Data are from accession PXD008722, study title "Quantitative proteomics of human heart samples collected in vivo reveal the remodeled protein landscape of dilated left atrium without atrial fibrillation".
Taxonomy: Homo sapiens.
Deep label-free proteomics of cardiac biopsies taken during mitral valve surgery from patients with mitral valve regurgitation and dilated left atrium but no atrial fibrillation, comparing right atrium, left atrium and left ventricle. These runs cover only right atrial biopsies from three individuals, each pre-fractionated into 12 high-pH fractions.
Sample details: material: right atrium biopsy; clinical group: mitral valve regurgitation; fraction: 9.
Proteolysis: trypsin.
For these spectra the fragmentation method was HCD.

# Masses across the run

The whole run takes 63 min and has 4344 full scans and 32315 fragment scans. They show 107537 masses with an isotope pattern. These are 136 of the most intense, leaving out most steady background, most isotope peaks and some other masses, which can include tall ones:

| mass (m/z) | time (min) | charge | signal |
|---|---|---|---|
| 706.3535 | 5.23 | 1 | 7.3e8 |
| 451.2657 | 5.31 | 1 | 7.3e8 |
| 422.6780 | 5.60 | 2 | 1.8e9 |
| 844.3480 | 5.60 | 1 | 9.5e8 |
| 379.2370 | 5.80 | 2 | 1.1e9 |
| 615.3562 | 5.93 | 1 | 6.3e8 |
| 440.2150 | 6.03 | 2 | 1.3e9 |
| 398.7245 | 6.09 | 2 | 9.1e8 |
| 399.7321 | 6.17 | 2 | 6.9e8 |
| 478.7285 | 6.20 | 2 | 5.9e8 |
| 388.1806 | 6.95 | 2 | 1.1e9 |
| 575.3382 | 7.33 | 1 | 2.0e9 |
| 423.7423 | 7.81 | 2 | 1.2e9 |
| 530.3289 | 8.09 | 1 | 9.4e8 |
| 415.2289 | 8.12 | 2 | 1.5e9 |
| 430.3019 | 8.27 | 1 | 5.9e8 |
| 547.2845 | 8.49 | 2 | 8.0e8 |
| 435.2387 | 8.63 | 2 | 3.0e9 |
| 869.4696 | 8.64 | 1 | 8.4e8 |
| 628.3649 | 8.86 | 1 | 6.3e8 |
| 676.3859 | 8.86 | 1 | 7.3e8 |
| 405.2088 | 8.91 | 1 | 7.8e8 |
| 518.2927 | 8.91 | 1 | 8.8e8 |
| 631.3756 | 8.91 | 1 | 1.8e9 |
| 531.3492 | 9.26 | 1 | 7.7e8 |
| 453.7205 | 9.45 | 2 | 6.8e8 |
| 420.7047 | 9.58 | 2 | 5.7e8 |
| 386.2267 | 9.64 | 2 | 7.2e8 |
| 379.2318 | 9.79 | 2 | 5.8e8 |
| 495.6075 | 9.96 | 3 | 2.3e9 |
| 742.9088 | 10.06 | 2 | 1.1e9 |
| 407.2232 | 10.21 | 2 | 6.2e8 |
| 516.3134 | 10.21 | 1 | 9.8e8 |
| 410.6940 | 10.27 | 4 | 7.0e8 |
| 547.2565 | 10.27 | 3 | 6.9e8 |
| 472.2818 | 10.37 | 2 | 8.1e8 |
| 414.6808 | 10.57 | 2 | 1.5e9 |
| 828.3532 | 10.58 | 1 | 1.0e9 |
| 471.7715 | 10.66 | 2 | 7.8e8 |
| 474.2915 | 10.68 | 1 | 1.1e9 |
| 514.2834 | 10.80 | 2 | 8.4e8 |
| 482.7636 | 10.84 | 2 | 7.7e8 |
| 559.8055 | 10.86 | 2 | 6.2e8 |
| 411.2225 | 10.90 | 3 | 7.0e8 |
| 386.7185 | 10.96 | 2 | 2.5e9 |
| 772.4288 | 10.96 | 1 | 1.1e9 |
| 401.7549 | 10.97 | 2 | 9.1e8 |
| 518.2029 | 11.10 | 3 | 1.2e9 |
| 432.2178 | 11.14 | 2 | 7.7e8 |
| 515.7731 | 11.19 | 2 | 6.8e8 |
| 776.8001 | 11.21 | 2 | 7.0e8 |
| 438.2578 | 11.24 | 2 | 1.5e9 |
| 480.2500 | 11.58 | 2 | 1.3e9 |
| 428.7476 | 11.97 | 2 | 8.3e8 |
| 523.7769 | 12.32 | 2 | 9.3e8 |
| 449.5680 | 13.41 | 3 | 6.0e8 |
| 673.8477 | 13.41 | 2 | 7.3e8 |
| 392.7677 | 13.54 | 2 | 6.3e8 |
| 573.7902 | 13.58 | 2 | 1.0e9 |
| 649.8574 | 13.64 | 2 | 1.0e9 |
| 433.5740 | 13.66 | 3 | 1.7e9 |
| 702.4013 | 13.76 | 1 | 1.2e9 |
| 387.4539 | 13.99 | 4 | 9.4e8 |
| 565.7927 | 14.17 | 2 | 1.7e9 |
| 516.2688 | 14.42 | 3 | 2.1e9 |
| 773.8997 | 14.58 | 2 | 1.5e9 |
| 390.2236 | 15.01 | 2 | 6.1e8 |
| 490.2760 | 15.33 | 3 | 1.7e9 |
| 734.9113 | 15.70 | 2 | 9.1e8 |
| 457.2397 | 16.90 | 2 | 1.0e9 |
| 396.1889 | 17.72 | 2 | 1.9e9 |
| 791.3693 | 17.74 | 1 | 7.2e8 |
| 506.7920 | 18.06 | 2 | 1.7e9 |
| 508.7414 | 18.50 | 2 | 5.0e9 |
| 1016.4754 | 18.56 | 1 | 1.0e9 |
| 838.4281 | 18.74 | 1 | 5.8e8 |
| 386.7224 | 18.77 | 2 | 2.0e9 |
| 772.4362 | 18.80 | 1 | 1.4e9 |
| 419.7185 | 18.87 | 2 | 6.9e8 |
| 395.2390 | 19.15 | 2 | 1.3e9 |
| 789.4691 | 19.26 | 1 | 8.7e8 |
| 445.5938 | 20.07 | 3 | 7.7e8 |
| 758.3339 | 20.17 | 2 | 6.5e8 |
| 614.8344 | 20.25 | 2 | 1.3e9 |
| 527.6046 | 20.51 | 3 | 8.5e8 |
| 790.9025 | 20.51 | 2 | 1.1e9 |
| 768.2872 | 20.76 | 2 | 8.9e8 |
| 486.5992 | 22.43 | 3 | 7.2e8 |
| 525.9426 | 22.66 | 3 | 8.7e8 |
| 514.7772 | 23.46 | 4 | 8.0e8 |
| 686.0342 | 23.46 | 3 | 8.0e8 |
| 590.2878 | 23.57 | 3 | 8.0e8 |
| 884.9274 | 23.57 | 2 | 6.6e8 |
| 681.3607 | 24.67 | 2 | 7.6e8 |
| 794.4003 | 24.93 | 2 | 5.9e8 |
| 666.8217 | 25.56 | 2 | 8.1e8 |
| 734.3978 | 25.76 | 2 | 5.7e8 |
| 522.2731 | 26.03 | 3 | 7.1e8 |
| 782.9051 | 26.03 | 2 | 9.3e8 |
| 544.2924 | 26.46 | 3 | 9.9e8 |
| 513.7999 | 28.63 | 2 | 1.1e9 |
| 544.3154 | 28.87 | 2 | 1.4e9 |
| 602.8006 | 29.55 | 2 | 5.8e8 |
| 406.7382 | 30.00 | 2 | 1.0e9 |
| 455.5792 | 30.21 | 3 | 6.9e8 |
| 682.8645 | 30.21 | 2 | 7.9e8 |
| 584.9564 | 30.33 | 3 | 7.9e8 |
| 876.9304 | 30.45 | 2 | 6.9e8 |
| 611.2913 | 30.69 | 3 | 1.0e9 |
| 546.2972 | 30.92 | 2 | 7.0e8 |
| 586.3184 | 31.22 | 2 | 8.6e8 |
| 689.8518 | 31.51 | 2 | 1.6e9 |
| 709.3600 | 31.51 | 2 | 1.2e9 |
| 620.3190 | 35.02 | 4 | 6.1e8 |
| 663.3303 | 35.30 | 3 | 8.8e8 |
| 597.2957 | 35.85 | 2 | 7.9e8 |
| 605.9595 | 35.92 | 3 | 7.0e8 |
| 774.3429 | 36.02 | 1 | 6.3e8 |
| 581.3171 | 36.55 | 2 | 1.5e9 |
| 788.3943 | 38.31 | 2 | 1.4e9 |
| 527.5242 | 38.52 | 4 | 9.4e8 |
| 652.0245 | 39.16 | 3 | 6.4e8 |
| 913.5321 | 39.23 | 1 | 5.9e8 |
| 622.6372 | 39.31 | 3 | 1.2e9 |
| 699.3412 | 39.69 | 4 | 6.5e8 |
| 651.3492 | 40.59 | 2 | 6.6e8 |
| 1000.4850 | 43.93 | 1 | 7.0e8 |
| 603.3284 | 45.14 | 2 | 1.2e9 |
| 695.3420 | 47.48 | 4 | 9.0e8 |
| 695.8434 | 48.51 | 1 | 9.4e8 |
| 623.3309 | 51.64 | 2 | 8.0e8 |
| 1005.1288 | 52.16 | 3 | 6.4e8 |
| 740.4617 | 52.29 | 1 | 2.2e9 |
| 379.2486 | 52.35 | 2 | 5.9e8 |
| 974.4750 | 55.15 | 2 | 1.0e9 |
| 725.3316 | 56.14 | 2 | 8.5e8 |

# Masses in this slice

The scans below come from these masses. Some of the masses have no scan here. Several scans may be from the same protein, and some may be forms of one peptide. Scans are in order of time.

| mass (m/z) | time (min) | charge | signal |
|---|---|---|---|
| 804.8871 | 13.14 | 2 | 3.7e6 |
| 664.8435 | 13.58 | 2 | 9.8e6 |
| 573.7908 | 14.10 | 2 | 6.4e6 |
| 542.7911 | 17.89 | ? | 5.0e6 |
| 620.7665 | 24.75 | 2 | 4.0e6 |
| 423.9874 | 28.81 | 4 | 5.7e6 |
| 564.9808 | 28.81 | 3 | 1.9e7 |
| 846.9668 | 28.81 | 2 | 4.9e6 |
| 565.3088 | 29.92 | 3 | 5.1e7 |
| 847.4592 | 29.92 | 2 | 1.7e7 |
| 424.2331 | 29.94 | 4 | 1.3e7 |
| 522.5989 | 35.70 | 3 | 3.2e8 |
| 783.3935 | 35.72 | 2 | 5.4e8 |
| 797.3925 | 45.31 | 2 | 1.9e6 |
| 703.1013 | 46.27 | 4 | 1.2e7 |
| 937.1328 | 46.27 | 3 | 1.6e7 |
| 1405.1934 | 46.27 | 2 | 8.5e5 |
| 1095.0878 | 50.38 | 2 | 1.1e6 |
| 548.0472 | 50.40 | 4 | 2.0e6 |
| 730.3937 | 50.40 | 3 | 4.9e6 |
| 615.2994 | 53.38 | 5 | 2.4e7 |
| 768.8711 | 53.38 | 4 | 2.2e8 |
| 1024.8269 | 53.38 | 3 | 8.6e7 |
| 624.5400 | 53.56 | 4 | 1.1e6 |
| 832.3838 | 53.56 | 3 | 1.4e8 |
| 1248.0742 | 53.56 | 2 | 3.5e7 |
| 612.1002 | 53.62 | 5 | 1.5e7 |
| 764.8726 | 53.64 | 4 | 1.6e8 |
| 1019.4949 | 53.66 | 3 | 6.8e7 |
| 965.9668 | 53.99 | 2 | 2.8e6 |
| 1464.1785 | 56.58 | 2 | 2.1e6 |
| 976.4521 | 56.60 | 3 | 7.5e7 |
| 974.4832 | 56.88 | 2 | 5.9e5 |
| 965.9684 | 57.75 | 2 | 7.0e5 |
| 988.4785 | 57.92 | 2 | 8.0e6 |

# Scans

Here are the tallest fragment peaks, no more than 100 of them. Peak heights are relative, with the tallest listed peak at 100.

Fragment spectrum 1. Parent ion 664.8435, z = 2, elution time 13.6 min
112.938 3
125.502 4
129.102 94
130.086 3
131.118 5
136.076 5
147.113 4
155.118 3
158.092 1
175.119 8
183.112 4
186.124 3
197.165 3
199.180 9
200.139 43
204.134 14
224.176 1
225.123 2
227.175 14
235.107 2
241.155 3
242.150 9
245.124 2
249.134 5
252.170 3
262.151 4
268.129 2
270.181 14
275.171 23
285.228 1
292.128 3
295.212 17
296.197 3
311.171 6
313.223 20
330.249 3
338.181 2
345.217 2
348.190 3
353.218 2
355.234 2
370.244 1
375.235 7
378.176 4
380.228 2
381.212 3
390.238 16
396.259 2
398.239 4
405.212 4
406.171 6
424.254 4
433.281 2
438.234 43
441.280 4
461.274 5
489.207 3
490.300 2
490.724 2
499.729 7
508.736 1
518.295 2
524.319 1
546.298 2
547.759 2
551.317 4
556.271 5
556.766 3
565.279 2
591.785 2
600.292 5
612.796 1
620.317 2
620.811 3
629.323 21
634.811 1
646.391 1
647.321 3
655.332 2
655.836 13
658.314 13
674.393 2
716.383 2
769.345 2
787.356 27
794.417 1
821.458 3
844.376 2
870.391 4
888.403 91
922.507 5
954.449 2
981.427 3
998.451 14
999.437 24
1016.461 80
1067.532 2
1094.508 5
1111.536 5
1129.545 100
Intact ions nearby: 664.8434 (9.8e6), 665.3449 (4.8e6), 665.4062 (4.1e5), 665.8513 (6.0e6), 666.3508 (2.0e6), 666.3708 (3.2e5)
Peak annotations:
1129.55,y10
888.40,y8
1016.46,y9
200.14,b2
787.36,y7
999.44,y9-NH3
629.32,y11++
313.22,b3
295.21,b3-H2O
998.45,y9-H2O
655.84,precursor-H2O++
658.31,y6
242.15,internal-LQ
175.12,y1
375.24,y3
499.73,y9-H2O++
556.27,y10-H2O++
1111.54,y10-H2O
870.39,y8-H2O
183.11,b2-NH3
262.15,y2
424.25,b4-NH3
441.28,b4
296.20,b3-NH3
556.77,y10-NH3++
620.81,y11-NH3++
1067.53,b10
769.35,y7-H2O
245.12,y2-NH3
954.45,b9
620.32,y11-H2O++
565.28,y10++
370.24,internal-KLQ
158.09,y1-NH3
508.74,y9++
285.23,a3
524.32,b5-H2O
Top candidate: AKLQTEN[-17.0265]GELSR (prob. 70%); another sequence or form (prob. 30%)
From: Myosin-7 (MYH7, P12883), if the peptide is right

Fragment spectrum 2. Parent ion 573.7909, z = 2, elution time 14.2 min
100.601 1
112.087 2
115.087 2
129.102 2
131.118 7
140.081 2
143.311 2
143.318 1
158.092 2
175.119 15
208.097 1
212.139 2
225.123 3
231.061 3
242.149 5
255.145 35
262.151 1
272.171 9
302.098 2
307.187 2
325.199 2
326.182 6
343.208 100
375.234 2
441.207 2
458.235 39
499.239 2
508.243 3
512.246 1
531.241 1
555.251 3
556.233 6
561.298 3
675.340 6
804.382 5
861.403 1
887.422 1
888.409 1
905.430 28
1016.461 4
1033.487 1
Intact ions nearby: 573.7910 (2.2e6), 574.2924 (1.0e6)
Peak annotations:
905.43,y8
175.12,y1
675.34,y6
242.15,b2
804.38,y7
1016.46,y9-NH3
561.30,y5
225.12,b2-NH3
508.24,y9-H2O++
375.23,y3
158.09,y1-NH3
112.09,imm R-NH3
262.15,y2
888.41,y8-NH3
1033.49,y9
887.42,y8-H2O
Top candidate: LQTENGELSR (prob. 99%)
From: Myosin-7 (MYH7, P12883)

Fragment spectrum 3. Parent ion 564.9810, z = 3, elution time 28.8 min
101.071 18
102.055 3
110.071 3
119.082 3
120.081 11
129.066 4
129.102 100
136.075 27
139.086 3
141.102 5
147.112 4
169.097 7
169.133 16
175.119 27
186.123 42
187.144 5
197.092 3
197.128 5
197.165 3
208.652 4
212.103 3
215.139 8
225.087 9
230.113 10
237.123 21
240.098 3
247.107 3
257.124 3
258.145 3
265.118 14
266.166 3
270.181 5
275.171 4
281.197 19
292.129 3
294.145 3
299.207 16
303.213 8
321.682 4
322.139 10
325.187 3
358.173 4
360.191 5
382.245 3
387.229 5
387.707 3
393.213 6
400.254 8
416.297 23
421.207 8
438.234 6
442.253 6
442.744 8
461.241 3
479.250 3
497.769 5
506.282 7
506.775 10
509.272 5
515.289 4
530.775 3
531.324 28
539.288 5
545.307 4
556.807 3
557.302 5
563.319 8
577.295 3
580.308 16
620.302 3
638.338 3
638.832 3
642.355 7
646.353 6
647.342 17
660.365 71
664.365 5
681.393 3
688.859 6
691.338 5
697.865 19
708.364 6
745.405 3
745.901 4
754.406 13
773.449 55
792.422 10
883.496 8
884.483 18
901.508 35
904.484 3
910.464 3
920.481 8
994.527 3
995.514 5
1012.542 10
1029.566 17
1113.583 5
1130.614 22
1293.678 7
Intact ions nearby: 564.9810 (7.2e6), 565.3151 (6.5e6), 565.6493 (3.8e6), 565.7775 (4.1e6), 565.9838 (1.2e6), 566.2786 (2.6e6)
Peak annotations:
660.37,y5
773.45,y6
186.12,b2
901.51,y7
531.32,y4
175.12,y1
136.08,imm Y
416.30,y3
1130.61,y9
237.12,internal-TY-CO
697.87,y11++
281.20,b3-H2O
101.07,imm Q
884.48,y7-NH3
647.34,y10++
1029.57,y8
299.21,b3
265.12,internal-TY
754.41,y12++
506.78,y8-NH3++
230.11,internal-TQ
1012.54,y8-NH3
792.42,b7
215.14,internal-LT
563.32,b5
920.48,b8
883.50,y7-H2O
442.74,y7-NH3++
400.25,b4
303.21,y2
1293.68,y10
506.28,y8-H2O++
642.36,y5-H2O
169.10,b2-NH3
688.86,y11-H2O++
646.35,b6-H2O
442.25,y7-H2O++
197.13,internal-LT-H2O
387.23,y6++
1113.58,y9-NH3
664.37,b6
187.14,internal-LT-CO
141.10,b3-H2O++
557.30,y9-NH3++
321.68,y5-H2O++
358.17,internal-TQQ
515.29,y8++
745.90,y12-NH3++
545.31,b5-H2O
208.65,y3++
387.71,b7-H2O++
266.17,y4++
638.83,y10-NH3++
102.06,imm E
382.25,b4-H2O
745.41,y12-H2O++
212.10,internal-TQ-H2O
479.25,internal-LTYT
247.11,internal-TY-H2O
638.34,y10-H2O++
556.81,y9-H2O++
257.12,internal-QQ
Top candidate: GKLTYTQQLEDLKR (prob. 99%)
From: Myosin-7 (MYH7, P12883)

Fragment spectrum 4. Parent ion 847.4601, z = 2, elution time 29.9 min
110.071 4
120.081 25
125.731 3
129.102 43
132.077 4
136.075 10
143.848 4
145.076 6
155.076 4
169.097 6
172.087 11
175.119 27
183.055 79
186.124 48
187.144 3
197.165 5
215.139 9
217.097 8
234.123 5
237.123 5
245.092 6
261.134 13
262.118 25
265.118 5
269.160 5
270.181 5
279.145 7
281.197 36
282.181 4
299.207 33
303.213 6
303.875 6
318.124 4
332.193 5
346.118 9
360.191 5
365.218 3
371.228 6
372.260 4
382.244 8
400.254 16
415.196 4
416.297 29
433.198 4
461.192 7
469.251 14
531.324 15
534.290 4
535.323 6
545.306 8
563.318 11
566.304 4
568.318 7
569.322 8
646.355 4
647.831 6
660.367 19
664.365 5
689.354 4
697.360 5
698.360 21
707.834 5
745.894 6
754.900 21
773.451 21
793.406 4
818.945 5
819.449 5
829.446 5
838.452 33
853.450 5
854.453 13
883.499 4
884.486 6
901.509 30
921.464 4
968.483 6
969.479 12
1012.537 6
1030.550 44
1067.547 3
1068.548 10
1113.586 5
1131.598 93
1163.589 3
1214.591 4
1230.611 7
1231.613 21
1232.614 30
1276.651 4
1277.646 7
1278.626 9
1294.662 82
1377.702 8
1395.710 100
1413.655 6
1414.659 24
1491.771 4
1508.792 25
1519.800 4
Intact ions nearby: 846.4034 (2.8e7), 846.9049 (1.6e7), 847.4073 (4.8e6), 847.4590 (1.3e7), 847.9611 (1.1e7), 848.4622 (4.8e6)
Compared with scan 3, this peptide measures about 0.98 Da heavier. The peaks in common include that scan's b6, y1, y2, y3, y4, y5, y6 and y7. Shifted by that mass: scan 3's b7 to 793.41, b8 to 921.46, y8 to 1030.55, y9 to 1131.60, y10 to 1294.66.
Peak annotations:
1395.71,y11
1131.60,y9
1294.66,y10
186.12,b2
1030.55,y8
281.20,b3-H2O
838.45,precursor-H2O++
299.21,b3
901.51,y7
416.30,y3
175.12,y1
1508.79,y12
773.45,y6
698.36,y11++
754.90,y12++
660.37,y5
400.25,b4
531.32,y4
563.32,b5
136.08,imm Y
215.14,internal-LT
1278.63,b11
382.24,b4-H2O
545.31,b5-H2O
1377.70,y11-H2O
1277.65,y10-NH3
535.32,a5
303.21,y2
884.49,y7-NH3
647.83,y10++
169.10,b2-NH3
1012.54,y8-H2O
745.89,y12-H2O++
1113.59,y9-H2O
237.12,internal-TY-CO
265.12,internal-TY
819.45,y13++ isotope
664.37,b6
818.95,y13++
793.41,b7
282.18,b3-NH3
1276.65,y10-H2O
566.30,y9++
921.46,b8
689.35,y11-H2O++
883.50,y7-H2O
646.36,b6-H2O
1519.80,b13
372.26,a4
1491.77,y12-NH3
1163.59,b10
187.14,internal-LT-CO
Top candidate: GKLTYTQ[+0.9840]QLEDLKR (prob. 99%)
From: Myosin-7 (MYH7, P12883)

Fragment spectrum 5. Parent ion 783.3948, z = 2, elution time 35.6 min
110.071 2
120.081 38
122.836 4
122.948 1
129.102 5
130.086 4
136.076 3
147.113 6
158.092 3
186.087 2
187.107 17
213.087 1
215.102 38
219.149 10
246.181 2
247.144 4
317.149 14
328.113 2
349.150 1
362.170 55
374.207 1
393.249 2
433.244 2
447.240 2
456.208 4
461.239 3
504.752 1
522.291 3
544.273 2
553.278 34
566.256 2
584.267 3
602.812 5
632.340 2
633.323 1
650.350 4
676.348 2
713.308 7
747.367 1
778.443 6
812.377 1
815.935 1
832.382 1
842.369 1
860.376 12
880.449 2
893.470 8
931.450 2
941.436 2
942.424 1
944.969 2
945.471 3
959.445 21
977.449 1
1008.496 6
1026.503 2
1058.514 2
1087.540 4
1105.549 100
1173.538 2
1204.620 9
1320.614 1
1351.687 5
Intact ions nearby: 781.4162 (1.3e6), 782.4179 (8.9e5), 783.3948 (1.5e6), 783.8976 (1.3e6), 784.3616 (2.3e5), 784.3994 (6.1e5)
Peak annotations:
1105.55,y9
362.17,b3
215.10,b2
120.08,imm F
553.28,y9++
187.11,a2
219.15,internal-VF-CO
1204.62,y10
893.47,y7
713.31,internal-PDDKQE
147.11,y1
778.44,y6
1008.50,y8
1351.69,y11
602.81,y10++
129.10,y1-H2O
1087.54,y9-H2O
247.14,internal-VF
456.21,internal-PDDK
650.35,y5
130.09,y1-NH3
461.24,b4
584.27,internal-PDDKQ
522.29,y4
246.18,y2
328.11,internal-PDD
433.24,a4
632.34,y5-H2O
393.25,y3
447.24,y7++
1173.54,b10
544.27,y9-H2O++
676.35,y11++
633.32,y5-NH3
213.09,internal-PD
504.75,y8++
1320.61,b11
Top candidate: DVFVPDDKQEFVK (prob. 99%)
From: Myosin-7 (MYH7, P12883)

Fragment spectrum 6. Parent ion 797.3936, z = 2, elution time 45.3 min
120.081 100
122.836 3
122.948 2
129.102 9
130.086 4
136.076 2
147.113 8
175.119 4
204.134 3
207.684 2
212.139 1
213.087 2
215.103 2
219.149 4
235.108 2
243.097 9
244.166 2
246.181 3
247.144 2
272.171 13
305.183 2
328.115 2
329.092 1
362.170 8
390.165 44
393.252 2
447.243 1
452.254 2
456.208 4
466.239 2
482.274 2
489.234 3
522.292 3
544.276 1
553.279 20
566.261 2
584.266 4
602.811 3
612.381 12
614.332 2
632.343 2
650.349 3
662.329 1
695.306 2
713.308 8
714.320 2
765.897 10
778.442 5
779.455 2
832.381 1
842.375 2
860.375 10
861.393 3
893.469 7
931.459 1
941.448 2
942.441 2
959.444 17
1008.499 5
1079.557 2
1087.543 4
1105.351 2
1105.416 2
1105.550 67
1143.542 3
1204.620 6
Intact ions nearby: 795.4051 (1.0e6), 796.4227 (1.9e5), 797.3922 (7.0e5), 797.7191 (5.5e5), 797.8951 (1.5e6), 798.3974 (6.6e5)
Against scan 5, this peptide measures about 28.00 Da heavier. Recurring here: that scan's y6, y7, y7++, y8, y9, y9++, y10 and y10++. Moved by the same mass: scan 5's b2 to 243.10, b3 to 390.17, b4 to 489.23.
Peak annotations:
120.08,imm F
1105.55,y9
390.17,b3
553.28,y9++
129.10,y1-H2O
243.10,b2
362.17,a3
147.11,y1
713.31,internal-PDDKQE
893.47,y7
1204.62,y10
1008.50,y8
778.44,y6
584.27,internal-PDDKQ
130.09,y1-NH3
456.21,internal-PDDK
1087.54,y9-H2O
219.15,internal-VF-CO
650.35,y5
602.81,y10++
489.23,b4
246.18,y2
522.29,y4
213.09,internal-PD
328.12,internal-PDD
393.25,y3
215.10,a2
632.34,y5-H2O
247.14,internal-VF
447.24,y7++
544.28,y9-H2O++
Top candidate: [+27.9949]-DVFVPDDKQEFVK (prob. 85%); another sequence or form (prob. 15%)
From: Myosin-7 (MYH7, P12883)

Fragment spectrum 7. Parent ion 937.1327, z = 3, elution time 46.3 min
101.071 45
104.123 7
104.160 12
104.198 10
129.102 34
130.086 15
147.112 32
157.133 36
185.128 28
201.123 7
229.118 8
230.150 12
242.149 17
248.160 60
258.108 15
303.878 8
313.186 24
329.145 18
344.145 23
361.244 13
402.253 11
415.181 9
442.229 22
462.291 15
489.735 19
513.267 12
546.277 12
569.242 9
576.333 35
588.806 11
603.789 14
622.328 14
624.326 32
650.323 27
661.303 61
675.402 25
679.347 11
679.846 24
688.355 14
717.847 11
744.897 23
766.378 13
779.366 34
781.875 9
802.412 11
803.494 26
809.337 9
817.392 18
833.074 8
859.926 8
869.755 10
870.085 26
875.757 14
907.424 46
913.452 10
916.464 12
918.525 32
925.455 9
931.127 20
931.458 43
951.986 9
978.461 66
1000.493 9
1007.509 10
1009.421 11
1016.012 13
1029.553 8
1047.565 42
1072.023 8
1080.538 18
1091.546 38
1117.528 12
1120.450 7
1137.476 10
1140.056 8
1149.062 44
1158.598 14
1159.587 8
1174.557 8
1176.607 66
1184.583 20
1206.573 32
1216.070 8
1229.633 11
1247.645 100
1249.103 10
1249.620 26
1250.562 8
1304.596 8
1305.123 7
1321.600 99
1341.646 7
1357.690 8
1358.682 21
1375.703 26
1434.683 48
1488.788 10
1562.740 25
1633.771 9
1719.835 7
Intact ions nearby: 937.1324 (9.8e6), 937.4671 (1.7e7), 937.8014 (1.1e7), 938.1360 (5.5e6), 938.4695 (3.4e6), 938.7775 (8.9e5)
Peak annotations:
1247.65,y11
1321.60,b12
978.46,b9
1176.61,y10
661.30,b12++
248.16,y2
1434.68,b13
907.42,b8
101.07,imm Q
1149.06,y20++
931.46,precursor-NH3+++
1047.57,y9
1091.55,b10
157.13,a2
576.33,y5
129.10,y1-H2O
779.37,b7
147.11,y1
624.33,y11++
1206.57,b11
918.53,y8
185.13,b2
650.32,b6
803.49,y7
1375.70,y12
675.40,y6
1562.74,b14
679.85,y12-NH3++
313.19,b3
344.15,internal-LDD
744.90,y13++
442.23,b4
1358.68,y12-NH3
1184.58,y21++
931.13,precursor-H2O+++
489.74,b9++
817.39,b15++
1080.54,y19++
329.15,internal-QEA
242.15,internal-LQ
258.11,internal-QE
130.09,y1-NH3
462.29,y4
875.76,y23+++
603.79,b11++
688.36,y12++
1158.60,y10-H2O
622.33,a6
1016.01,y18++
361.24,y3
513.27,b5
546.28,b10++
916.46,y16++
1117.53,b20++
230.15,y2-H2O
588.81,y10++
402.25,y7++
717.85,b13++
679.35,y12-H2O++
802.41,y14++
1229.63,y11-H2O
913.45,y24+++
1488.79,y13
1249.10,y22++
1007.51,y18-NH3++
415.18,internal-ALDD
951.99,y17++
1633.77,b15
781.88,b14++
859.93,y15++
1357.69,y12-H2O
1216.07,b22-H2O++
833.07,y22+++
1174.56,b21++
229.12,internal-LD
1140.06,y20-H2O++
1159.59,y10-NH3
1029.55,y9-H2O
1072.02,y19-NH3++
201.12,internal-LD-CO
Top candidate: ALQEAHQ[+0.9840]QALDDLQAEEDKVNTLTK (prob. 99%)
From: Myosin-7 (MYH7, P12883)

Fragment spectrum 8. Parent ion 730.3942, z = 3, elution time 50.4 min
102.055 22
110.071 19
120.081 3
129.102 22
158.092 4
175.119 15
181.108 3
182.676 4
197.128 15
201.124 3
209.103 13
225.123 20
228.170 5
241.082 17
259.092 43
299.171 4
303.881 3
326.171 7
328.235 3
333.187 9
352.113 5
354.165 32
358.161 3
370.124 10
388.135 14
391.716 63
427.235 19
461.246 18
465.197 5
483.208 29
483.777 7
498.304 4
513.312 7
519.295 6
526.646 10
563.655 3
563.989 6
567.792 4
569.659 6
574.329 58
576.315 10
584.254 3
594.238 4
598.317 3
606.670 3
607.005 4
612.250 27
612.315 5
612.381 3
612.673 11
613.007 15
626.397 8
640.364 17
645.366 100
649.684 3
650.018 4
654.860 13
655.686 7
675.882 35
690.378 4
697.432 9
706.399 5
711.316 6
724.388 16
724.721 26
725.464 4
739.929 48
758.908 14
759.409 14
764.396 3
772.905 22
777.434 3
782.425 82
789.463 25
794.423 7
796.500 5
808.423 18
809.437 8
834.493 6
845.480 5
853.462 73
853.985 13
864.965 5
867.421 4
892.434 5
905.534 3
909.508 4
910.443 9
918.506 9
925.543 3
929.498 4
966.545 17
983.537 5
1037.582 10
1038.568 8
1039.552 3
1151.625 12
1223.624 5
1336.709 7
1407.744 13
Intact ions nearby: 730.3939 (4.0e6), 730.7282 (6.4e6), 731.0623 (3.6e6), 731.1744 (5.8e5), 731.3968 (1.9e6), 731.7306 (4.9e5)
Peak annotations:
645.37,y6
782.43,y7
853.46,y8
391.72,y7++
574.33,y5
739.93,y14++
259.09,internal-EE
675.88,y13++
354.17,b3
483.21,b4
612.25,b5
724.72,precursor-NH3+++
789.46,y15++
102.06,imm E
772.91,b14++
225.12,b2
110.07,imm H
427.24,y8++
461.25,y4
808.42,b15++
966.55,y9
640.36,y12++
241.08,internal-EE-H2O
724.39,precursor-H2O+++
175.12,y1
197.13,a2
613.01,y17+++ isotope
388.14,internal-EEE
1407.74,b13
853.99,y16++
209.10,internal-AH
1151.63,y11
612.67,y17+++
370.12,internal-EEE-H2O
576.32,y11++
1037.58,y10
910.44,b8
918.51,y17++
333.19,y3
1336.71,b12
326.17,a3
655.69,y18+++
483.78,y9++
711.32,b6
519.30,y10++
864.97,b16++
892.43,b8-H2O
465.20,b4-H2O
1223.62,b11
612.32,b11++
228.17,internal-VK
594.24,b5-H2O
158.09,y1-NH3
567.79,b10-H2O++
299.17,internal-NAL
909.51,y17-H2O++
181.11,internal-AH-CO
328.24,internal-KAK
358.16,internal-EEV
584.25,a5
764.40,b14-NH3++
Top candidate: [-17.0265]-QLEEEVKAKNALAHALQSAR (prob. 99%)
From: Myosin-7 (MYH7, P12883)

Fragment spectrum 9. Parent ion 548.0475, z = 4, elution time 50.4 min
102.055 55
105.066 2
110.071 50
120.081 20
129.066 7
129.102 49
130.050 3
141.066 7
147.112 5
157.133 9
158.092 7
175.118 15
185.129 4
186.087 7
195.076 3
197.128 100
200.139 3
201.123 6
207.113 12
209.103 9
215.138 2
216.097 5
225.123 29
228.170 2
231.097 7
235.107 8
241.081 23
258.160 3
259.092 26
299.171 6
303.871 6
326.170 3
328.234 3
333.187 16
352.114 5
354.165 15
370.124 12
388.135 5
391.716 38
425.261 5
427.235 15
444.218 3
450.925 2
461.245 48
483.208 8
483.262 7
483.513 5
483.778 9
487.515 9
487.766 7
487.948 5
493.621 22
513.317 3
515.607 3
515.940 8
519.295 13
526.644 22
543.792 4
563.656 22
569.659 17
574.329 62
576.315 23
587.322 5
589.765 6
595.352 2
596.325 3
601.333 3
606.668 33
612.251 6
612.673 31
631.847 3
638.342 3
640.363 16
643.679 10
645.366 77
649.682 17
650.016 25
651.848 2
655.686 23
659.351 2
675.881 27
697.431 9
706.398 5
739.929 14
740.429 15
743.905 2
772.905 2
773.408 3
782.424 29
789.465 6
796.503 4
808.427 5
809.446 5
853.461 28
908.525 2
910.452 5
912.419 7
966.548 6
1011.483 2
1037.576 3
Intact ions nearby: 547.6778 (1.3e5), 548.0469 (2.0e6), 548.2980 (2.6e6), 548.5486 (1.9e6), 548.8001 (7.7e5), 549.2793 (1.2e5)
Same neutral mass as scan 8, at another charge and at about the same time. Recurring here: that scan's y10++, y11++, y12++, y13++, y14++, y15++, y17+++ and y18+++.
Peak annotations:
197.13,a2
645.37,y6
574.33,y5
102.06,imm E
110.07,imm H
461.25,y4
391.72,y7++
612.67,y17+++
225.12,b2
782.42,y7
853.46,y8
675.88,y13++
259.09,internal-EE
576.32,y11++
655.69,y18+++
241.08,internal-EE-H2O
493.62,y14+++
526.64,y15+++
569.66,y16+++
640.36,y12++
333.19,y3
175.12,y1
354.17,b3
427.24,y8++
740.43,y14++ isotope
739.93,y14++
519.30,y10++
207.11,b2-H2O
370.12,internal-EEE-H2O
209.10,internal-AH
483.78,y9++
157.13,internal-AL-CO
483.21,b4
231.10,internal-EE-CO
158.09,y1-NH3
186.09,internal-NA
299.17,internal-NAL
966.55,y9
612.25,b5
789.47,y15++
388.14,internal-EEE
910.45,b8
808.43,b15++
216.10,internal-QS
543.79,precursor-NH3++++
185.13,internal-AL
515.61,b14+++
328.23,internal-KAK
444.22,y4-NH3
200.14,internal-KA
773.41,b14++ isotope
631.85,y12-NH3++
326.17,a3
1037.58,y10
450.93,y13+++
228.17,internal-VK
772.91,b14++
Top candidate: [-17.0265]-QLEEEVKAKNALAHALQSAR (prob. 99%)
From: Myosin-7 (MYH7, P12883)

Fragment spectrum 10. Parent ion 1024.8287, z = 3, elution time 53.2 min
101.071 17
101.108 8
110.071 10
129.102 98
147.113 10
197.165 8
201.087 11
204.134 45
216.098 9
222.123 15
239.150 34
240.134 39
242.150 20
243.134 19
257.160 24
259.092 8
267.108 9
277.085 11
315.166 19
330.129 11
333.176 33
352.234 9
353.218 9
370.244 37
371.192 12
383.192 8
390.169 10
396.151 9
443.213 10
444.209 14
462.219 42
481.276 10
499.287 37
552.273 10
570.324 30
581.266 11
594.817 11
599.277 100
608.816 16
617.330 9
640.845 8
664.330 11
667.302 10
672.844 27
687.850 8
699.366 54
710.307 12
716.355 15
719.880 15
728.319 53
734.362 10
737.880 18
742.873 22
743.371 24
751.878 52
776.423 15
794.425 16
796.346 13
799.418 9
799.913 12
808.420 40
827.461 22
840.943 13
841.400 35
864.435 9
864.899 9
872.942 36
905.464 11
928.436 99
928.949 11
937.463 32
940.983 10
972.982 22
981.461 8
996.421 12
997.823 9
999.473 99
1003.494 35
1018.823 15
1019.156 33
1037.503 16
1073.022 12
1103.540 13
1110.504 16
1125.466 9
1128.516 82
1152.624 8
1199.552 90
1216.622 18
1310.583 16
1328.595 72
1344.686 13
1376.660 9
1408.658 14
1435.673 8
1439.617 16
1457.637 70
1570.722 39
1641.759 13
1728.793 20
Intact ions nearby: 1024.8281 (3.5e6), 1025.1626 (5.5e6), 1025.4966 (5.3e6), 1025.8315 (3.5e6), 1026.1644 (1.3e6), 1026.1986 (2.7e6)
Peak annotations:
599.28,y5
999.47,y9
928.44,y8
129.10,y1-H2O
1199.55,y11
1128.52,y10
1328.60,y12
1457.64,y13
699.37,b6
728.32,y6
751.88,b13++
204.13,y2
462.22,y4
808.42,b14++
1570.72,y14
240.13,b2-NH3
499.29,b4
370.24,b3
872.94,b15++
1003.49,precursor-CH4SO+++
841.40,y7
239.15,b2-H2O
333.18,y3
1019.16,precursor-NH3+++
937.46,b16++
570.32,b5
672.84,b11++
743.37,b13-NH3++
257.16,b2
742.87,b13-H2O++
827.46,b7
972.98,b17++
1728.79,y16
242.15,internal-QL
315.17,y3-H2O
243.13,internal-LE
1216.62,b10
101.07,imm Q
608.82,b10++
1110.50,y10-H2O
1037.50,b18++
1439.62,y13-H2O
1310.58,y12-H2O
716.36,b12++
1018.82,precursor-H2O+++
444.21,y4-H2O
1408.66,y25++
1103.54,b9
1641.76,y15
1344.69,b11
799.91,b14-NH3++
1073.02,b19++
710.31,y6-H2O
371.19,internal-QLE
664.33,b11-NH3++
330.13,internal-EAE
581.27,y5-H2O
201.09,internal-EA
928.95,b16-NH3++
277.09,internal-M[+15.9949]E
110.07,imm H
147.11,y1
481.28,b4-H2O
552.27,b9++
390.17,internal-M[+15.9949]EL
443.21,internal-LEAE
1376.66,y25-CH4SO++
864.44,b15-NH3++
799.42,b14-H2O++
352.23,b3-H2O
353.22,b3-NH3
396.15,internal-EHE
864.90,y16++
216.10,internal-QS
267.11,internal-EH
101.11,a1
1152.62,b10-CH4SO
259.09,internal-EE
981.46,y9-H2O
Top candidate: KQLEAEKM[+15.9949]ELQSALEEAEASLEHEEGK (prob. 99%)
From: Myosin-7 (MYH7, P12883)

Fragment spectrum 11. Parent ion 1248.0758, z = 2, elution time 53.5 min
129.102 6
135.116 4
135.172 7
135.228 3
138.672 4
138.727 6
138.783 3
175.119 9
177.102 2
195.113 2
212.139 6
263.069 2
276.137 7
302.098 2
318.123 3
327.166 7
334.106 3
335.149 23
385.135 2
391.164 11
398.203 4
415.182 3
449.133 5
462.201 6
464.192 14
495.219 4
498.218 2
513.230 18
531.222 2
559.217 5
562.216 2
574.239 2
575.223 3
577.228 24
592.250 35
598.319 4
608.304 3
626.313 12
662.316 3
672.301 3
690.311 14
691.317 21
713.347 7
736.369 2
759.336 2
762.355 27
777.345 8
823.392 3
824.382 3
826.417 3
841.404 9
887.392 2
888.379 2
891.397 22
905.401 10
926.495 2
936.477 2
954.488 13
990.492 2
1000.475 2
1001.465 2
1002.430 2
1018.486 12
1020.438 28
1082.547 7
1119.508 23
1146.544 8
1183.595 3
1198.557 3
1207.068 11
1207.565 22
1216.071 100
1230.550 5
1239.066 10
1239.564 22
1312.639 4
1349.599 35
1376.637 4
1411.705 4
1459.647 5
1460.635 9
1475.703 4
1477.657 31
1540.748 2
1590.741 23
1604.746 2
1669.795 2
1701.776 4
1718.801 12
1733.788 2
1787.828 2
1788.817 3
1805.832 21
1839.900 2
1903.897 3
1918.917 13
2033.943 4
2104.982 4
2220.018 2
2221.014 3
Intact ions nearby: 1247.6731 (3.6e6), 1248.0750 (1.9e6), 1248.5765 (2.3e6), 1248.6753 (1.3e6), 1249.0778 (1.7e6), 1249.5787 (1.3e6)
Peak annotations:
1216.07,precursor-CH4SO++
1349.60,y11
592.25,y4
1477.66,y12
1020.44,y8
762.36,y6
577.23,b5
1119.51,y9
1590.74,y13
335.15,y2
891.40,y7
1239.56,precursor-NH3++
691.32,y5
1805.83,y15
513.23,b5-CH4SO
464.19,y3
690.31,b6
954.49,b9-CH4SO
1918.92,y16
626.31,b6-CH4SO
1718.80,y14
1018.49,b9
391.16,b3
905.40,b8
1239.07,precursor-H2O++
841.40,b8-CH4SO
175.12,y1
1460.64,y12-NH3
1146.54,b10
777.35,b7
1082.55,b10-CH4SO
327.17,b3-CH4SO
276.14,b2
713.35,b7-CH4SO
212.14,b2-CH4SO
462.20,b4
1459.65,y12-H2O
449.13,internal-M[+15.9949]DAD
559.22,b5-H2O
398.20,b4-CH4SO
1376.64,b12
1475.70,b13
1411.71,b13-CH4SO
2104.98,y18
1312.64,b12-CH4SO
1701.78,y14-NH3
2033.94,y17
2221.01,y19 isotope
662.32,a6
575.22,y4-NH3
672.30,b6-H2O
1183.60,b11-CH4SO
1903.90,b17
334.11,internal-M[+15.9949]DA
415.18,internal-DADL
1788.82,y15-NH3
318.12,y2-NH3
1839.90,b17-CH4SO
887.39,b8-H2O
302.10,internal-DAD
1540.75,b14-CH4SO
1604.75,b14
888.38,b8-NH3
1733.79,b15
1000.48,b9-H2O
990.49,a9
2220.02,y19
1669.80,b15-CH4SO
759.34,b7-H2O
1002.43,y8-H2O
574.24,y4-H2O
1001.47,b9-NH3
263.07,internal-M[+15.9949]D
Top candidate: KM[+15.9949]DADLSQLQTEVEEAVQEC[+57.0215]R (prob. 99%)
From: Myosin-7 (MYH7, P12883)

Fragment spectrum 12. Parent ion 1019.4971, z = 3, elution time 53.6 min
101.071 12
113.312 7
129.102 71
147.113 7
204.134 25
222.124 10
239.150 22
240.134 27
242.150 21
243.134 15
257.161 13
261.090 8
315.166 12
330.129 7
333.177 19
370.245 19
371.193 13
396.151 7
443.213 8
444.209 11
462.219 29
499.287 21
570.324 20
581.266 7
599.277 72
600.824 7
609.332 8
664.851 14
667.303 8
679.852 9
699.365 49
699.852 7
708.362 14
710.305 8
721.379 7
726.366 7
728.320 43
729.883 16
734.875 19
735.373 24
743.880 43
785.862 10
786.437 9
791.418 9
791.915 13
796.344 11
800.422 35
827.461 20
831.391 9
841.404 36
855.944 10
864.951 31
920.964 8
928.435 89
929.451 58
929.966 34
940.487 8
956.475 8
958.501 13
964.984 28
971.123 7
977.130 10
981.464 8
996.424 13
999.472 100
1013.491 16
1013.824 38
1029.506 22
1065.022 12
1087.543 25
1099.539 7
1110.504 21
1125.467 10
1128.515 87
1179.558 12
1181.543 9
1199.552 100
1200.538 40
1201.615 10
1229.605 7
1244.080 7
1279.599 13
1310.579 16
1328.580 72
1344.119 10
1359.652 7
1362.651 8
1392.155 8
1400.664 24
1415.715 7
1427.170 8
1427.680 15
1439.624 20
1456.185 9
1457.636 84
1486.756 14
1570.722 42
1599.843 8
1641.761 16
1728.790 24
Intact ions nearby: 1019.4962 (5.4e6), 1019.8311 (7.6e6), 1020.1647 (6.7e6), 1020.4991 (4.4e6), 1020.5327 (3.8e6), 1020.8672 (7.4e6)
Against scan 10, the neutral mass is about 15.99 Da lighter. Recurring here: that scan's y8, y9, y10, y11, y13, y14, y15 and y16. Moved by the same mass, divided by the ion's charge: that scan's b9 to 1087.54, b11++ to 664.85, b12++ to 708.36, b13++ to 743.88, b14++ to 800.42.
Peak annotations:
1199.55,y11
999.47,y9
928.44,y8
1128.52,y10
1457.64,y13
599.28,y5
129.10,y1-H2O
699.37,b6
728.32,y6
743.88,b13++
1570.72,y14
1013.82,precursor-NH3+++
841.40,y7
800.42,b14++
864.95,b15++
462.22,y4
964.98,b17++
240.13,b2-NH3
1087.54,b9
204.13,y2
1728.79,y16
735.37,b13-NH3++
1400.66,y25++
239.15,b2-H2O
1029.51,b18++
242.15,internal-QL
1110.50,y10-H2O
499.29,b4
827.46,b7
1439.62,y13-H2O
570.32,b5
370.25,b3
333.18,y3
734.88,b13-H2O++
1641.76,y15
1310.58,y12-H2O
1013.49,precursor-H2O+++
1427.68,b25++ isotope
243.13,internal-LE
664.85,b11++
708.36,b12++
1486.76,b13
791.92,b14-NH3++
371.19,internal-QLE
958.50,b8
257.16,b2
1279.60,y23++
315.17,y3-H2O
101.07,imm Q
1179.56,y21++
1065.02,b19++
444.21,y4-H2O
785.86,y14++
1344.12,y24++
855.94,b15-H2O++
791.42,b14-H2O++
1181.54,y11-H2O
1456.19,y26-NH3++
956.48,b17-NH3++
1362.65,b24++
710.31,y6-H2O
981.46,y9-H2O
1392.16,y25-NH3++
940.49,b8-H2O
443.21,internal-LEAE
1427.17,b25++
1599.84,b14
261.09,internal-ME
1244.08,y22++
1229.61,b22++
699.85,b12-NH3++
330.13,internal-EAE
147.11,y1
1099.54,b20-H2O++
1415.72,b12
396.15,internal-EHE
581.27,y5-H2O
Top candidate: KQLEAEKMELQSALEEAEASLEHEEGK (prob. 99%)
From: Myosin-7 (MYH7, P12883)

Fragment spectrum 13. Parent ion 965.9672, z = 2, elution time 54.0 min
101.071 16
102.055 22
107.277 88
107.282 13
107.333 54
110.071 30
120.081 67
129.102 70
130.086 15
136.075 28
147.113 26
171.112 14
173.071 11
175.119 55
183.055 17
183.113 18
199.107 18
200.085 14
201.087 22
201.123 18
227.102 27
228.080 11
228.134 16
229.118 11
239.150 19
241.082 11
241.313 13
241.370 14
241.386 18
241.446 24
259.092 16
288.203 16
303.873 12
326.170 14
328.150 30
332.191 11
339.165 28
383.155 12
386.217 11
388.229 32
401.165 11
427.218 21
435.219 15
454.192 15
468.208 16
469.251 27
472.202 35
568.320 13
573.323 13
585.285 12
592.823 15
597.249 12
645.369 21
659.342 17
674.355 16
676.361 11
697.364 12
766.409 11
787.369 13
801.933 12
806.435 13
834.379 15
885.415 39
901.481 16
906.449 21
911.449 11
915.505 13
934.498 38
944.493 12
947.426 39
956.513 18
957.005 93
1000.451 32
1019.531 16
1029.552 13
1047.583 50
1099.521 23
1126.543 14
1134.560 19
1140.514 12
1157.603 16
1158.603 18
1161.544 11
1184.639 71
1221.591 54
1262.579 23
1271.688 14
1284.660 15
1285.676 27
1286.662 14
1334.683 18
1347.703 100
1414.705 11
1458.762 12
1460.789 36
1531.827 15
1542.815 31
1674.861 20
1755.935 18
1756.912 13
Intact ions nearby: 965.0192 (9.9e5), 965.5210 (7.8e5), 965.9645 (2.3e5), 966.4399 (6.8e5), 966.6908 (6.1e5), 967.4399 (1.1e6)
Peak annotations:
129.10,y1-H2O
1221.59,y12
339.17,b3
147.11,y1
102.06,imm E
906.45,y9
1134.56,y11
1334.68,y13
101.07,imm Q
228.13,b2
1019.53,y10
468.21,b4
130.09,y1-NH3
435.22,y5
597.25,b5
676.36,y7
Top candidate: NLQ[-17.0265]EEISDLTEQLGSSGK (prob. 35%); another sequence or form (prob. 65%)
From: Myosin-7 (MYH7, P12883), if the peptide is right

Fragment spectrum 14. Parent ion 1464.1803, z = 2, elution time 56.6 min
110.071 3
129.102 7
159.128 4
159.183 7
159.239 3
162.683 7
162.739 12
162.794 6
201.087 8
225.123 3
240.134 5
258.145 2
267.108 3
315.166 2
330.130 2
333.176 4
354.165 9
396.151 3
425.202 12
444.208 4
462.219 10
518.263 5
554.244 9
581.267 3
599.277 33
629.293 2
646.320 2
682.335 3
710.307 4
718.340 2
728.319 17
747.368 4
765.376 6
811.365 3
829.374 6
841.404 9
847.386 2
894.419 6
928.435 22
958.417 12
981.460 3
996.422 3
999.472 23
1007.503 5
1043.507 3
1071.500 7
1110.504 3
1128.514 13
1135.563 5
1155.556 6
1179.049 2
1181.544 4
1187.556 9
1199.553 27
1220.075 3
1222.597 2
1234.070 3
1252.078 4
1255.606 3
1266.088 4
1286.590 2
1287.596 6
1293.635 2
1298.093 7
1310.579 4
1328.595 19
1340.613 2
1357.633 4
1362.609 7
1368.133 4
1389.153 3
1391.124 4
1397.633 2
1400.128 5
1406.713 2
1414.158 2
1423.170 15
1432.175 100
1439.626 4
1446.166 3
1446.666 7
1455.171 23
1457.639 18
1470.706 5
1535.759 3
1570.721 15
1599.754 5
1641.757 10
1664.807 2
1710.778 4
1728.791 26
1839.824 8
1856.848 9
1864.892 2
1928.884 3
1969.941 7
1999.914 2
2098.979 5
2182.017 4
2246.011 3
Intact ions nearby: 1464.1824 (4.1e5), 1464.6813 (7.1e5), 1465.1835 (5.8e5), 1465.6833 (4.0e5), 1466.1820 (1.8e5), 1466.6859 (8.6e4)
Relative to scan 10, the neutral mass is about 145.12 Da lighter. The peaks in common include scan 10's y7, y8, y9, y10, y12, y13, y14 and y15. Moved by the same mass: scan 10's b3 to 225.12 (b2 here), b4 to 354.17 (b3 here), b5 to 425.20 (b4 here), b6 to 554.24 (b5 here), b7 to 682.34 (b6 here).
Peak annotations:
1432.18,precursor-CH4SO++
599.28,y5
1199.55,b10
1728.79,b15
1455.17,precursor-H2O++
999.47,y9
928.44,y8
1328.60,y12
1457.64,y13
728.32,y6
1570.72,y14
1128.51,y10
425.20,b4
958.42,b8
462.22,y4
1641.76,y15
841.40,y7
354.17,b3
1856.85,y17
554.24,b5
1187.56,y21++
201.09,internal-EA
1839.82,y17-NH3
129.10,y1-H2O
1362.61,b24++
1071.50,b9
1969.94,y18
1298.09,b23++
829.37,b7
894.42,b8-CH4SO
1155.56,y21-CH4SO++
765.38,b7-CH4SO
1287.60,y23++
518.26,internal-KM[+15.9949]EL
1007.50,b9-CH4SO
1599.75,b14
2098.98,y19
1470.71,b13
1135.56,b10-CH4SO
240.13,internal-EK-H2O
1439.63,y13-H2O
2182.02,b20-H2O
710.31,y6-H2O
444.21,y4-H2O
333.18,y3
1310.58,y12-H2O
1252.08,y22++
1357.63,b12
1391.12,b25++
1181.54,b10-H2O
1710.78,b15-H2O
1928.88,b17
811.37,b7-H2O
581.27,y5-H2O
682.34,b6
267.11,internal-EH
110.07,imm H
1220.08,y22-CH4SO++
396.15,internal-EHE
1110.50,y10-H2O
225.12,b2
2246.01,y20
1043.51,a9
981.46,y9-H2O
1535.76,b14-CH4SO
1286.59,b11
1293.64,b12-CH4SO
330.13,internal-EAE
1179.05,y21-NH3++
1999.91,b18
1664.81,b15-CH4SO
315.17,y3-H2O
1406.71,b13-CH4SO
258.15,internal-EK
1340.61,b12-NH3
1222.60,b11-CH4SO
Top candidate: [-17.0265]-QLEAEKM[+15.9949]ELQSALEEAEASLEHEEGK (prob. 99%)
From: Myosin-7 (MYH7, P12883)

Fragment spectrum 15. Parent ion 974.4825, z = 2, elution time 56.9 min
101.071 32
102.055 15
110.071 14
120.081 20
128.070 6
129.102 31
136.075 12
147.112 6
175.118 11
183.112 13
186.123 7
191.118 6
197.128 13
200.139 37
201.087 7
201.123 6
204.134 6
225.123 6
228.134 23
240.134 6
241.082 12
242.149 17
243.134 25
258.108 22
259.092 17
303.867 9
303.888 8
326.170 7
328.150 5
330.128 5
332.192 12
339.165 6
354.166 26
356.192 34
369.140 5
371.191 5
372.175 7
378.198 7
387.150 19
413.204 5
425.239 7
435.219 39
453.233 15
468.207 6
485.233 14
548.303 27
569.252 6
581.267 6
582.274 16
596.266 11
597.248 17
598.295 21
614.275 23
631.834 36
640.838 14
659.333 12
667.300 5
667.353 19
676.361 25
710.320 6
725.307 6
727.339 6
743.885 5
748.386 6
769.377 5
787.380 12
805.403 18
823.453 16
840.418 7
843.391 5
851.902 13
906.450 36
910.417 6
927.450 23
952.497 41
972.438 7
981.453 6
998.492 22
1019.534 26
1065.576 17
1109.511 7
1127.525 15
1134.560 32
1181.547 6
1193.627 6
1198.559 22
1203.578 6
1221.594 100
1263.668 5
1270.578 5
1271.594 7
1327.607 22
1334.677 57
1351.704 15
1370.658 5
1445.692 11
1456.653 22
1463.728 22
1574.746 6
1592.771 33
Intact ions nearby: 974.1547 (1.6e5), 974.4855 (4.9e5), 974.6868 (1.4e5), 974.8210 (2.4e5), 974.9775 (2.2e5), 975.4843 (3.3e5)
Peak annotations:
1221.59,y12
1334.68,y13
435.22,y5
200.14,a2
906.45,y9
356.19,b3
1592.77,y15
1134.56,y11
101.07,imm Q
129.10,y1-H2O
548.30,y6
354.17,internal-EEI-H2O
1019.53,y10
676.36,y7
243.13,internal-EI
614.28,b5
228.13,b2
1463.73,y14
258.11,internal-QE
387.15,internal-QEE
805.40,y8
597.25,b5-NH3
242.15,internal-LQ
259.09,internal-EE
102.06,imm E
485.23,b4
183.11,internal-IS-H2O
851.90,y16-H2O++
241.08,internal-EE-H2O
659.33,y7-NH3
596.27,b5-H2O
378.20,y4
186.12,y2-H2O
372.18,internal-EEI
201.12,internal-IS
339.17,b3-NH3
204.13,y2
1574.75,y15-H2O
1203.58,y12-H2O
147.11,y1
225.12,internal-EI-H2O
468.21,b4-NH3
369.14,internal-QEE-H2O
371.19,internal-LQE
Top candidate: NLQEEISDLTEQLGSSGK (prob. 99%)
From: Myosin-7 (MYH7, P12883)

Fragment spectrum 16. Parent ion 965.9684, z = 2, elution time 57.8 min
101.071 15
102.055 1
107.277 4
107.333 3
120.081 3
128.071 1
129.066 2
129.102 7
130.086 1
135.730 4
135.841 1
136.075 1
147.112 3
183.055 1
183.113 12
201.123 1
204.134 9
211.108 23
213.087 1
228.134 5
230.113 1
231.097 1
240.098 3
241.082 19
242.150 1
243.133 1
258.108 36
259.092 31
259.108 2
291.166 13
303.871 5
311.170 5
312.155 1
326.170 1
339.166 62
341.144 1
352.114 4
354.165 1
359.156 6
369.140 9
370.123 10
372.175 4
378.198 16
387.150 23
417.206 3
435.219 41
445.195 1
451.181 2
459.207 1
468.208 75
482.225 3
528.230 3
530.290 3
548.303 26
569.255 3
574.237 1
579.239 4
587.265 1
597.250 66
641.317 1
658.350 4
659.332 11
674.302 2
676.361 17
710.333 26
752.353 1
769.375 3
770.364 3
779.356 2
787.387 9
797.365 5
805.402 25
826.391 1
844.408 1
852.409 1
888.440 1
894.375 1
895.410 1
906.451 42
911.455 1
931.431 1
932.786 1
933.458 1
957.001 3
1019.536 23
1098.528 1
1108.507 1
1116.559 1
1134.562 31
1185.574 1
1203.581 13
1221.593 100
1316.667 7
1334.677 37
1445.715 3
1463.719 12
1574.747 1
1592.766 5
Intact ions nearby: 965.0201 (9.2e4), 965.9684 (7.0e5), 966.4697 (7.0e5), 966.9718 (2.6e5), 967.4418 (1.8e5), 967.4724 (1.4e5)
Peak annotations: nothing assigned
Top candidate: unknown

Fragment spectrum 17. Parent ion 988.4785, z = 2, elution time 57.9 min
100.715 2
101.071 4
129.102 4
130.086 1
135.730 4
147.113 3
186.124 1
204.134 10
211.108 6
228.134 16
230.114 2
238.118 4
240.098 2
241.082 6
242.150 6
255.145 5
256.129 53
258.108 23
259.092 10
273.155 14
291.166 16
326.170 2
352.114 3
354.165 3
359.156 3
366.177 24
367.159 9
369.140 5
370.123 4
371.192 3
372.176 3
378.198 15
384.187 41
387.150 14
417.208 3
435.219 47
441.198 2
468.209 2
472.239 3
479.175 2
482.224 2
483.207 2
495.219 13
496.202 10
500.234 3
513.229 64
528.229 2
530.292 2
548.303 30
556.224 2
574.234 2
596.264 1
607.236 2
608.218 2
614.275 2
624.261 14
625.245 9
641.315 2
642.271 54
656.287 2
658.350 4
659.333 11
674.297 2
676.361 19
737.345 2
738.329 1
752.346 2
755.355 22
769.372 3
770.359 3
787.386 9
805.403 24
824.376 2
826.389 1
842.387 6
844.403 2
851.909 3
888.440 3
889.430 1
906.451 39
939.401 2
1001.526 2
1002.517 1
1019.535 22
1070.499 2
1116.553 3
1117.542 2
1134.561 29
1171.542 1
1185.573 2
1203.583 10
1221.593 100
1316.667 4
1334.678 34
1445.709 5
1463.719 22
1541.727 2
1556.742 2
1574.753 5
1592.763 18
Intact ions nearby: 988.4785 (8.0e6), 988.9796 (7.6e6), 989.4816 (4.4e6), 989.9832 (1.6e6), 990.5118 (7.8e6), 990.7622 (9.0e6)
Peak annotations:
1221.59,y12
513.23,b4
642.27,b5
256.13,b2
435.22,y5
384.19,b3
906.45,y9
1334.68,y13
548.30,y6
1134.56,y11
366.18,b3-H2O
805.40,y8
258.11,internal-QE
1019.54,y10
1463.72,y14
755.36,b6
676.36,y7
1592.76,y15
228.13,a2
291.17,y3
378.20,y4
624.26,b5-H2O
273.16,y3-H2O
387.15,internal-QEE
495.22,b4-H2O
659.33,y7-NH3
1203.58,y12-H2O
259.09,internal-EE
496.20,b4-NH3
204.13,y2
787.39,y8-H2O
367.16,b3-NH3
625.25,b5-NH3
241.08,internal-EE-H2O
842.39,b7
242.15,internal-LQ
369.14,internal-QEE-H2O
1445.71,y14-H2O
1574.75,y15-H2O
658.35,y7-H2O
129.10,y1-H2O
101.07,imm Q
238.12,b2-H2O
1316.67,y13-H2O
372.18,internal-EEI
147.11,y1
851.91,y16-H2O++
500.23,internal-LQEE
359.16,internal-TEQ
417.21,y5-H2O
1116.55,y11-H2O
371.19,internal-LQE
354.17,internal-EEI-H2O
472.24,internal-LTEQ
888.44,y9-H2O
824.38,b7-H2O
240.10,internal-QE-H2O
530.29,y6-H2O
1001.53,y10-H2O
939.40,b8-H2O
614.28,a5
1117.54,y11-NH3
737.35,b6-H2O
230.11,internal-QE-CO
1070.50,b9
1541.73,b13
889.43,y9-NH3
738.33,b6-NH3
186.12,y2-H2O
1171.54,b10
1002.52,y10-NH3
130.09,y1-NH3
Top candidate: [+27.9949]-NLQEEISDLTEQLGSSGK (prob. 45%); another sequence or form (prob. 55%)
From: Myosin-7 (MYH7, P12883), if the peptide is right

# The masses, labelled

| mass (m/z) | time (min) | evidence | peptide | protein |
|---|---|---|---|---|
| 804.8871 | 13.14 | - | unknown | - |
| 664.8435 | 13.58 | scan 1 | AKLQTEN[-17.0265]GELSR (uncertain) | MYH7, if the peptide is right |
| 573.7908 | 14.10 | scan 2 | LQTENGELSR | MYH7 |
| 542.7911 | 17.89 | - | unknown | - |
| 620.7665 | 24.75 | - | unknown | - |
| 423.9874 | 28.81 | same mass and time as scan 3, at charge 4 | GKLTYTQQLEDLKR | MYH7 |
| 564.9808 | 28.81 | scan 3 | GKLTYTQQLEDLKR | MYH7 |
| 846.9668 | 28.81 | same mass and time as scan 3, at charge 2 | GKLTYTQQLEDLKR | MYH7 |
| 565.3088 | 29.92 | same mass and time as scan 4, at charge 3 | GKLTYTQ[+0.9840]QLEDLKR | MYH7 |
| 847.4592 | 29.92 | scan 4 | GKLTYTQ[+0.9840]QLEDLKR | MYH7 |
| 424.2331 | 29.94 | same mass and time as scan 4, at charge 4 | GKLTYTQ[+0.9840]QLEDLKR | MYH7 |
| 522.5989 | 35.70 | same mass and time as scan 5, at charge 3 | DVFVPDDKQEFVK | MYH7 |
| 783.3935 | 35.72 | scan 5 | DVFVPDDKQEFVK | MYH7 |
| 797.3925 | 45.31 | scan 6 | [+27.9949]-DVFVPDDKQEFVK | MYH7 |
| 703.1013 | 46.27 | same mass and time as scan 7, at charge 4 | ALQEAHQ[+0.9840]QALDDLQAEEDKVNTLTK | MYH7 |
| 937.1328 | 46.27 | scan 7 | ALQEAHQ[+0.9840]QALDDLQAEEDKVNTLTK | MYH7 |
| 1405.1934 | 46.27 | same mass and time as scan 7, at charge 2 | ALQEAHQ[+0.9840]QALDDLQAEEDKVNTLTK | MYH7 |
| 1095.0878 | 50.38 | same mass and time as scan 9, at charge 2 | [-17.0265]-QLEEEVKAKNALAHALQSAR | MYH7 |
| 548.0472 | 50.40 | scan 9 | [-17.0265]-QLEEEVKAKNALAHALQSAR | MYH7 |
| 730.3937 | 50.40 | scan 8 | [-17.0265]-QLEEEVKAKNALAHALQSAR | MYH7 |
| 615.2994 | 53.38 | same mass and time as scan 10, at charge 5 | KQLEAEKM[+15.9949]ELQSALEEAEASLEHEEGK | MYH7 |
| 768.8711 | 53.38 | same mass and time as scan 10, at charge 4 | KQLEAEKM[+15.9949]ELQSALEEAEASLEHEEGK | MYH7 |
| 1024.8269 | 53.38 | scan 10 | KQLEAEKM[+15.9949]ELQSALEEAEASLEHEEGK | MYH7 |
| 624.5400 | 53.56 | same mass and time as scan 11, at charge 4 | KM[+15.9949]DADLSQLQTEVEEAVQEC[+57.0215]R | MYH7 |
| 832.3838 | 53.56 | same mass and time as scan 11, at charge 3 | KM[+15.9949]DADLSQLQTEVEEAVQEC[+57.0215]R | MYH7 |
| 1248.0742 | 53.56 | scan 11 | KM[+15.9949]DADLSQLQTEVEEAVQEC[+57.0215]R | MYH7 |
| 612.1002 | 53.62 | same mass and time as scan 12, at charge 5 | KQLEAEKMELQSALEEAEASLEHEEGK | MYH7 |
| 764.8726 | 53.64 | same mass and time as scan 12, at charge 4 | KQLEAEKMELQSALEEAEASLEHEEGK | MYH7 |
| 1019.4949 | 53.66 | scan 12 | KQLEAEKMELQSALEEAEASLEHEEGK | MYH7 |
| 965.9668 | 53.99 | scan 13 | NLQ[-17.0265]EEISDLTEQLGSSGK (only a guess) | MYH7, if the peptide is right |
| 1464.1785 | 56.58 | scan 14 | [-17.0265]-QLEAEKM[+15.9949]ELQSALEEAEASLEHEEGK | MYH7 |
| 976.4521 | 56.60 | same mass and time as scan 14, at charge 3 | [-17.0265]-QLEAEKM[+15.9949]ELQSALEEAEASLEHEEGK | MYH7 |
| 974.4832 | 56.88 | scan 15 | NLQEEISDLTEQLGSSGK | MYH7 |
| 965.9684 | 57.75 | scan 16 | unknown | - |
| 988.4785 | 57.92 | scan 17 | [+27.9949]-NLQEEISDLTEQLGSSGK (only a guess) | MYH7, if the peptide is right |

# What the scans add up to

- Scans 2, 3, 4, 5, 6, 7, 8, 9, 10, 11, 12, 14 and 15: 9 peptides of Myosin-7 (MYH7, P12883). These scans cover residues 36-48, 998-1022, 1280-1289, 1304-1337, 1504-1521, 1531-1557 and 1729-1749 of its 1935 residues. Scans 1, 13 and 17 may belong here too.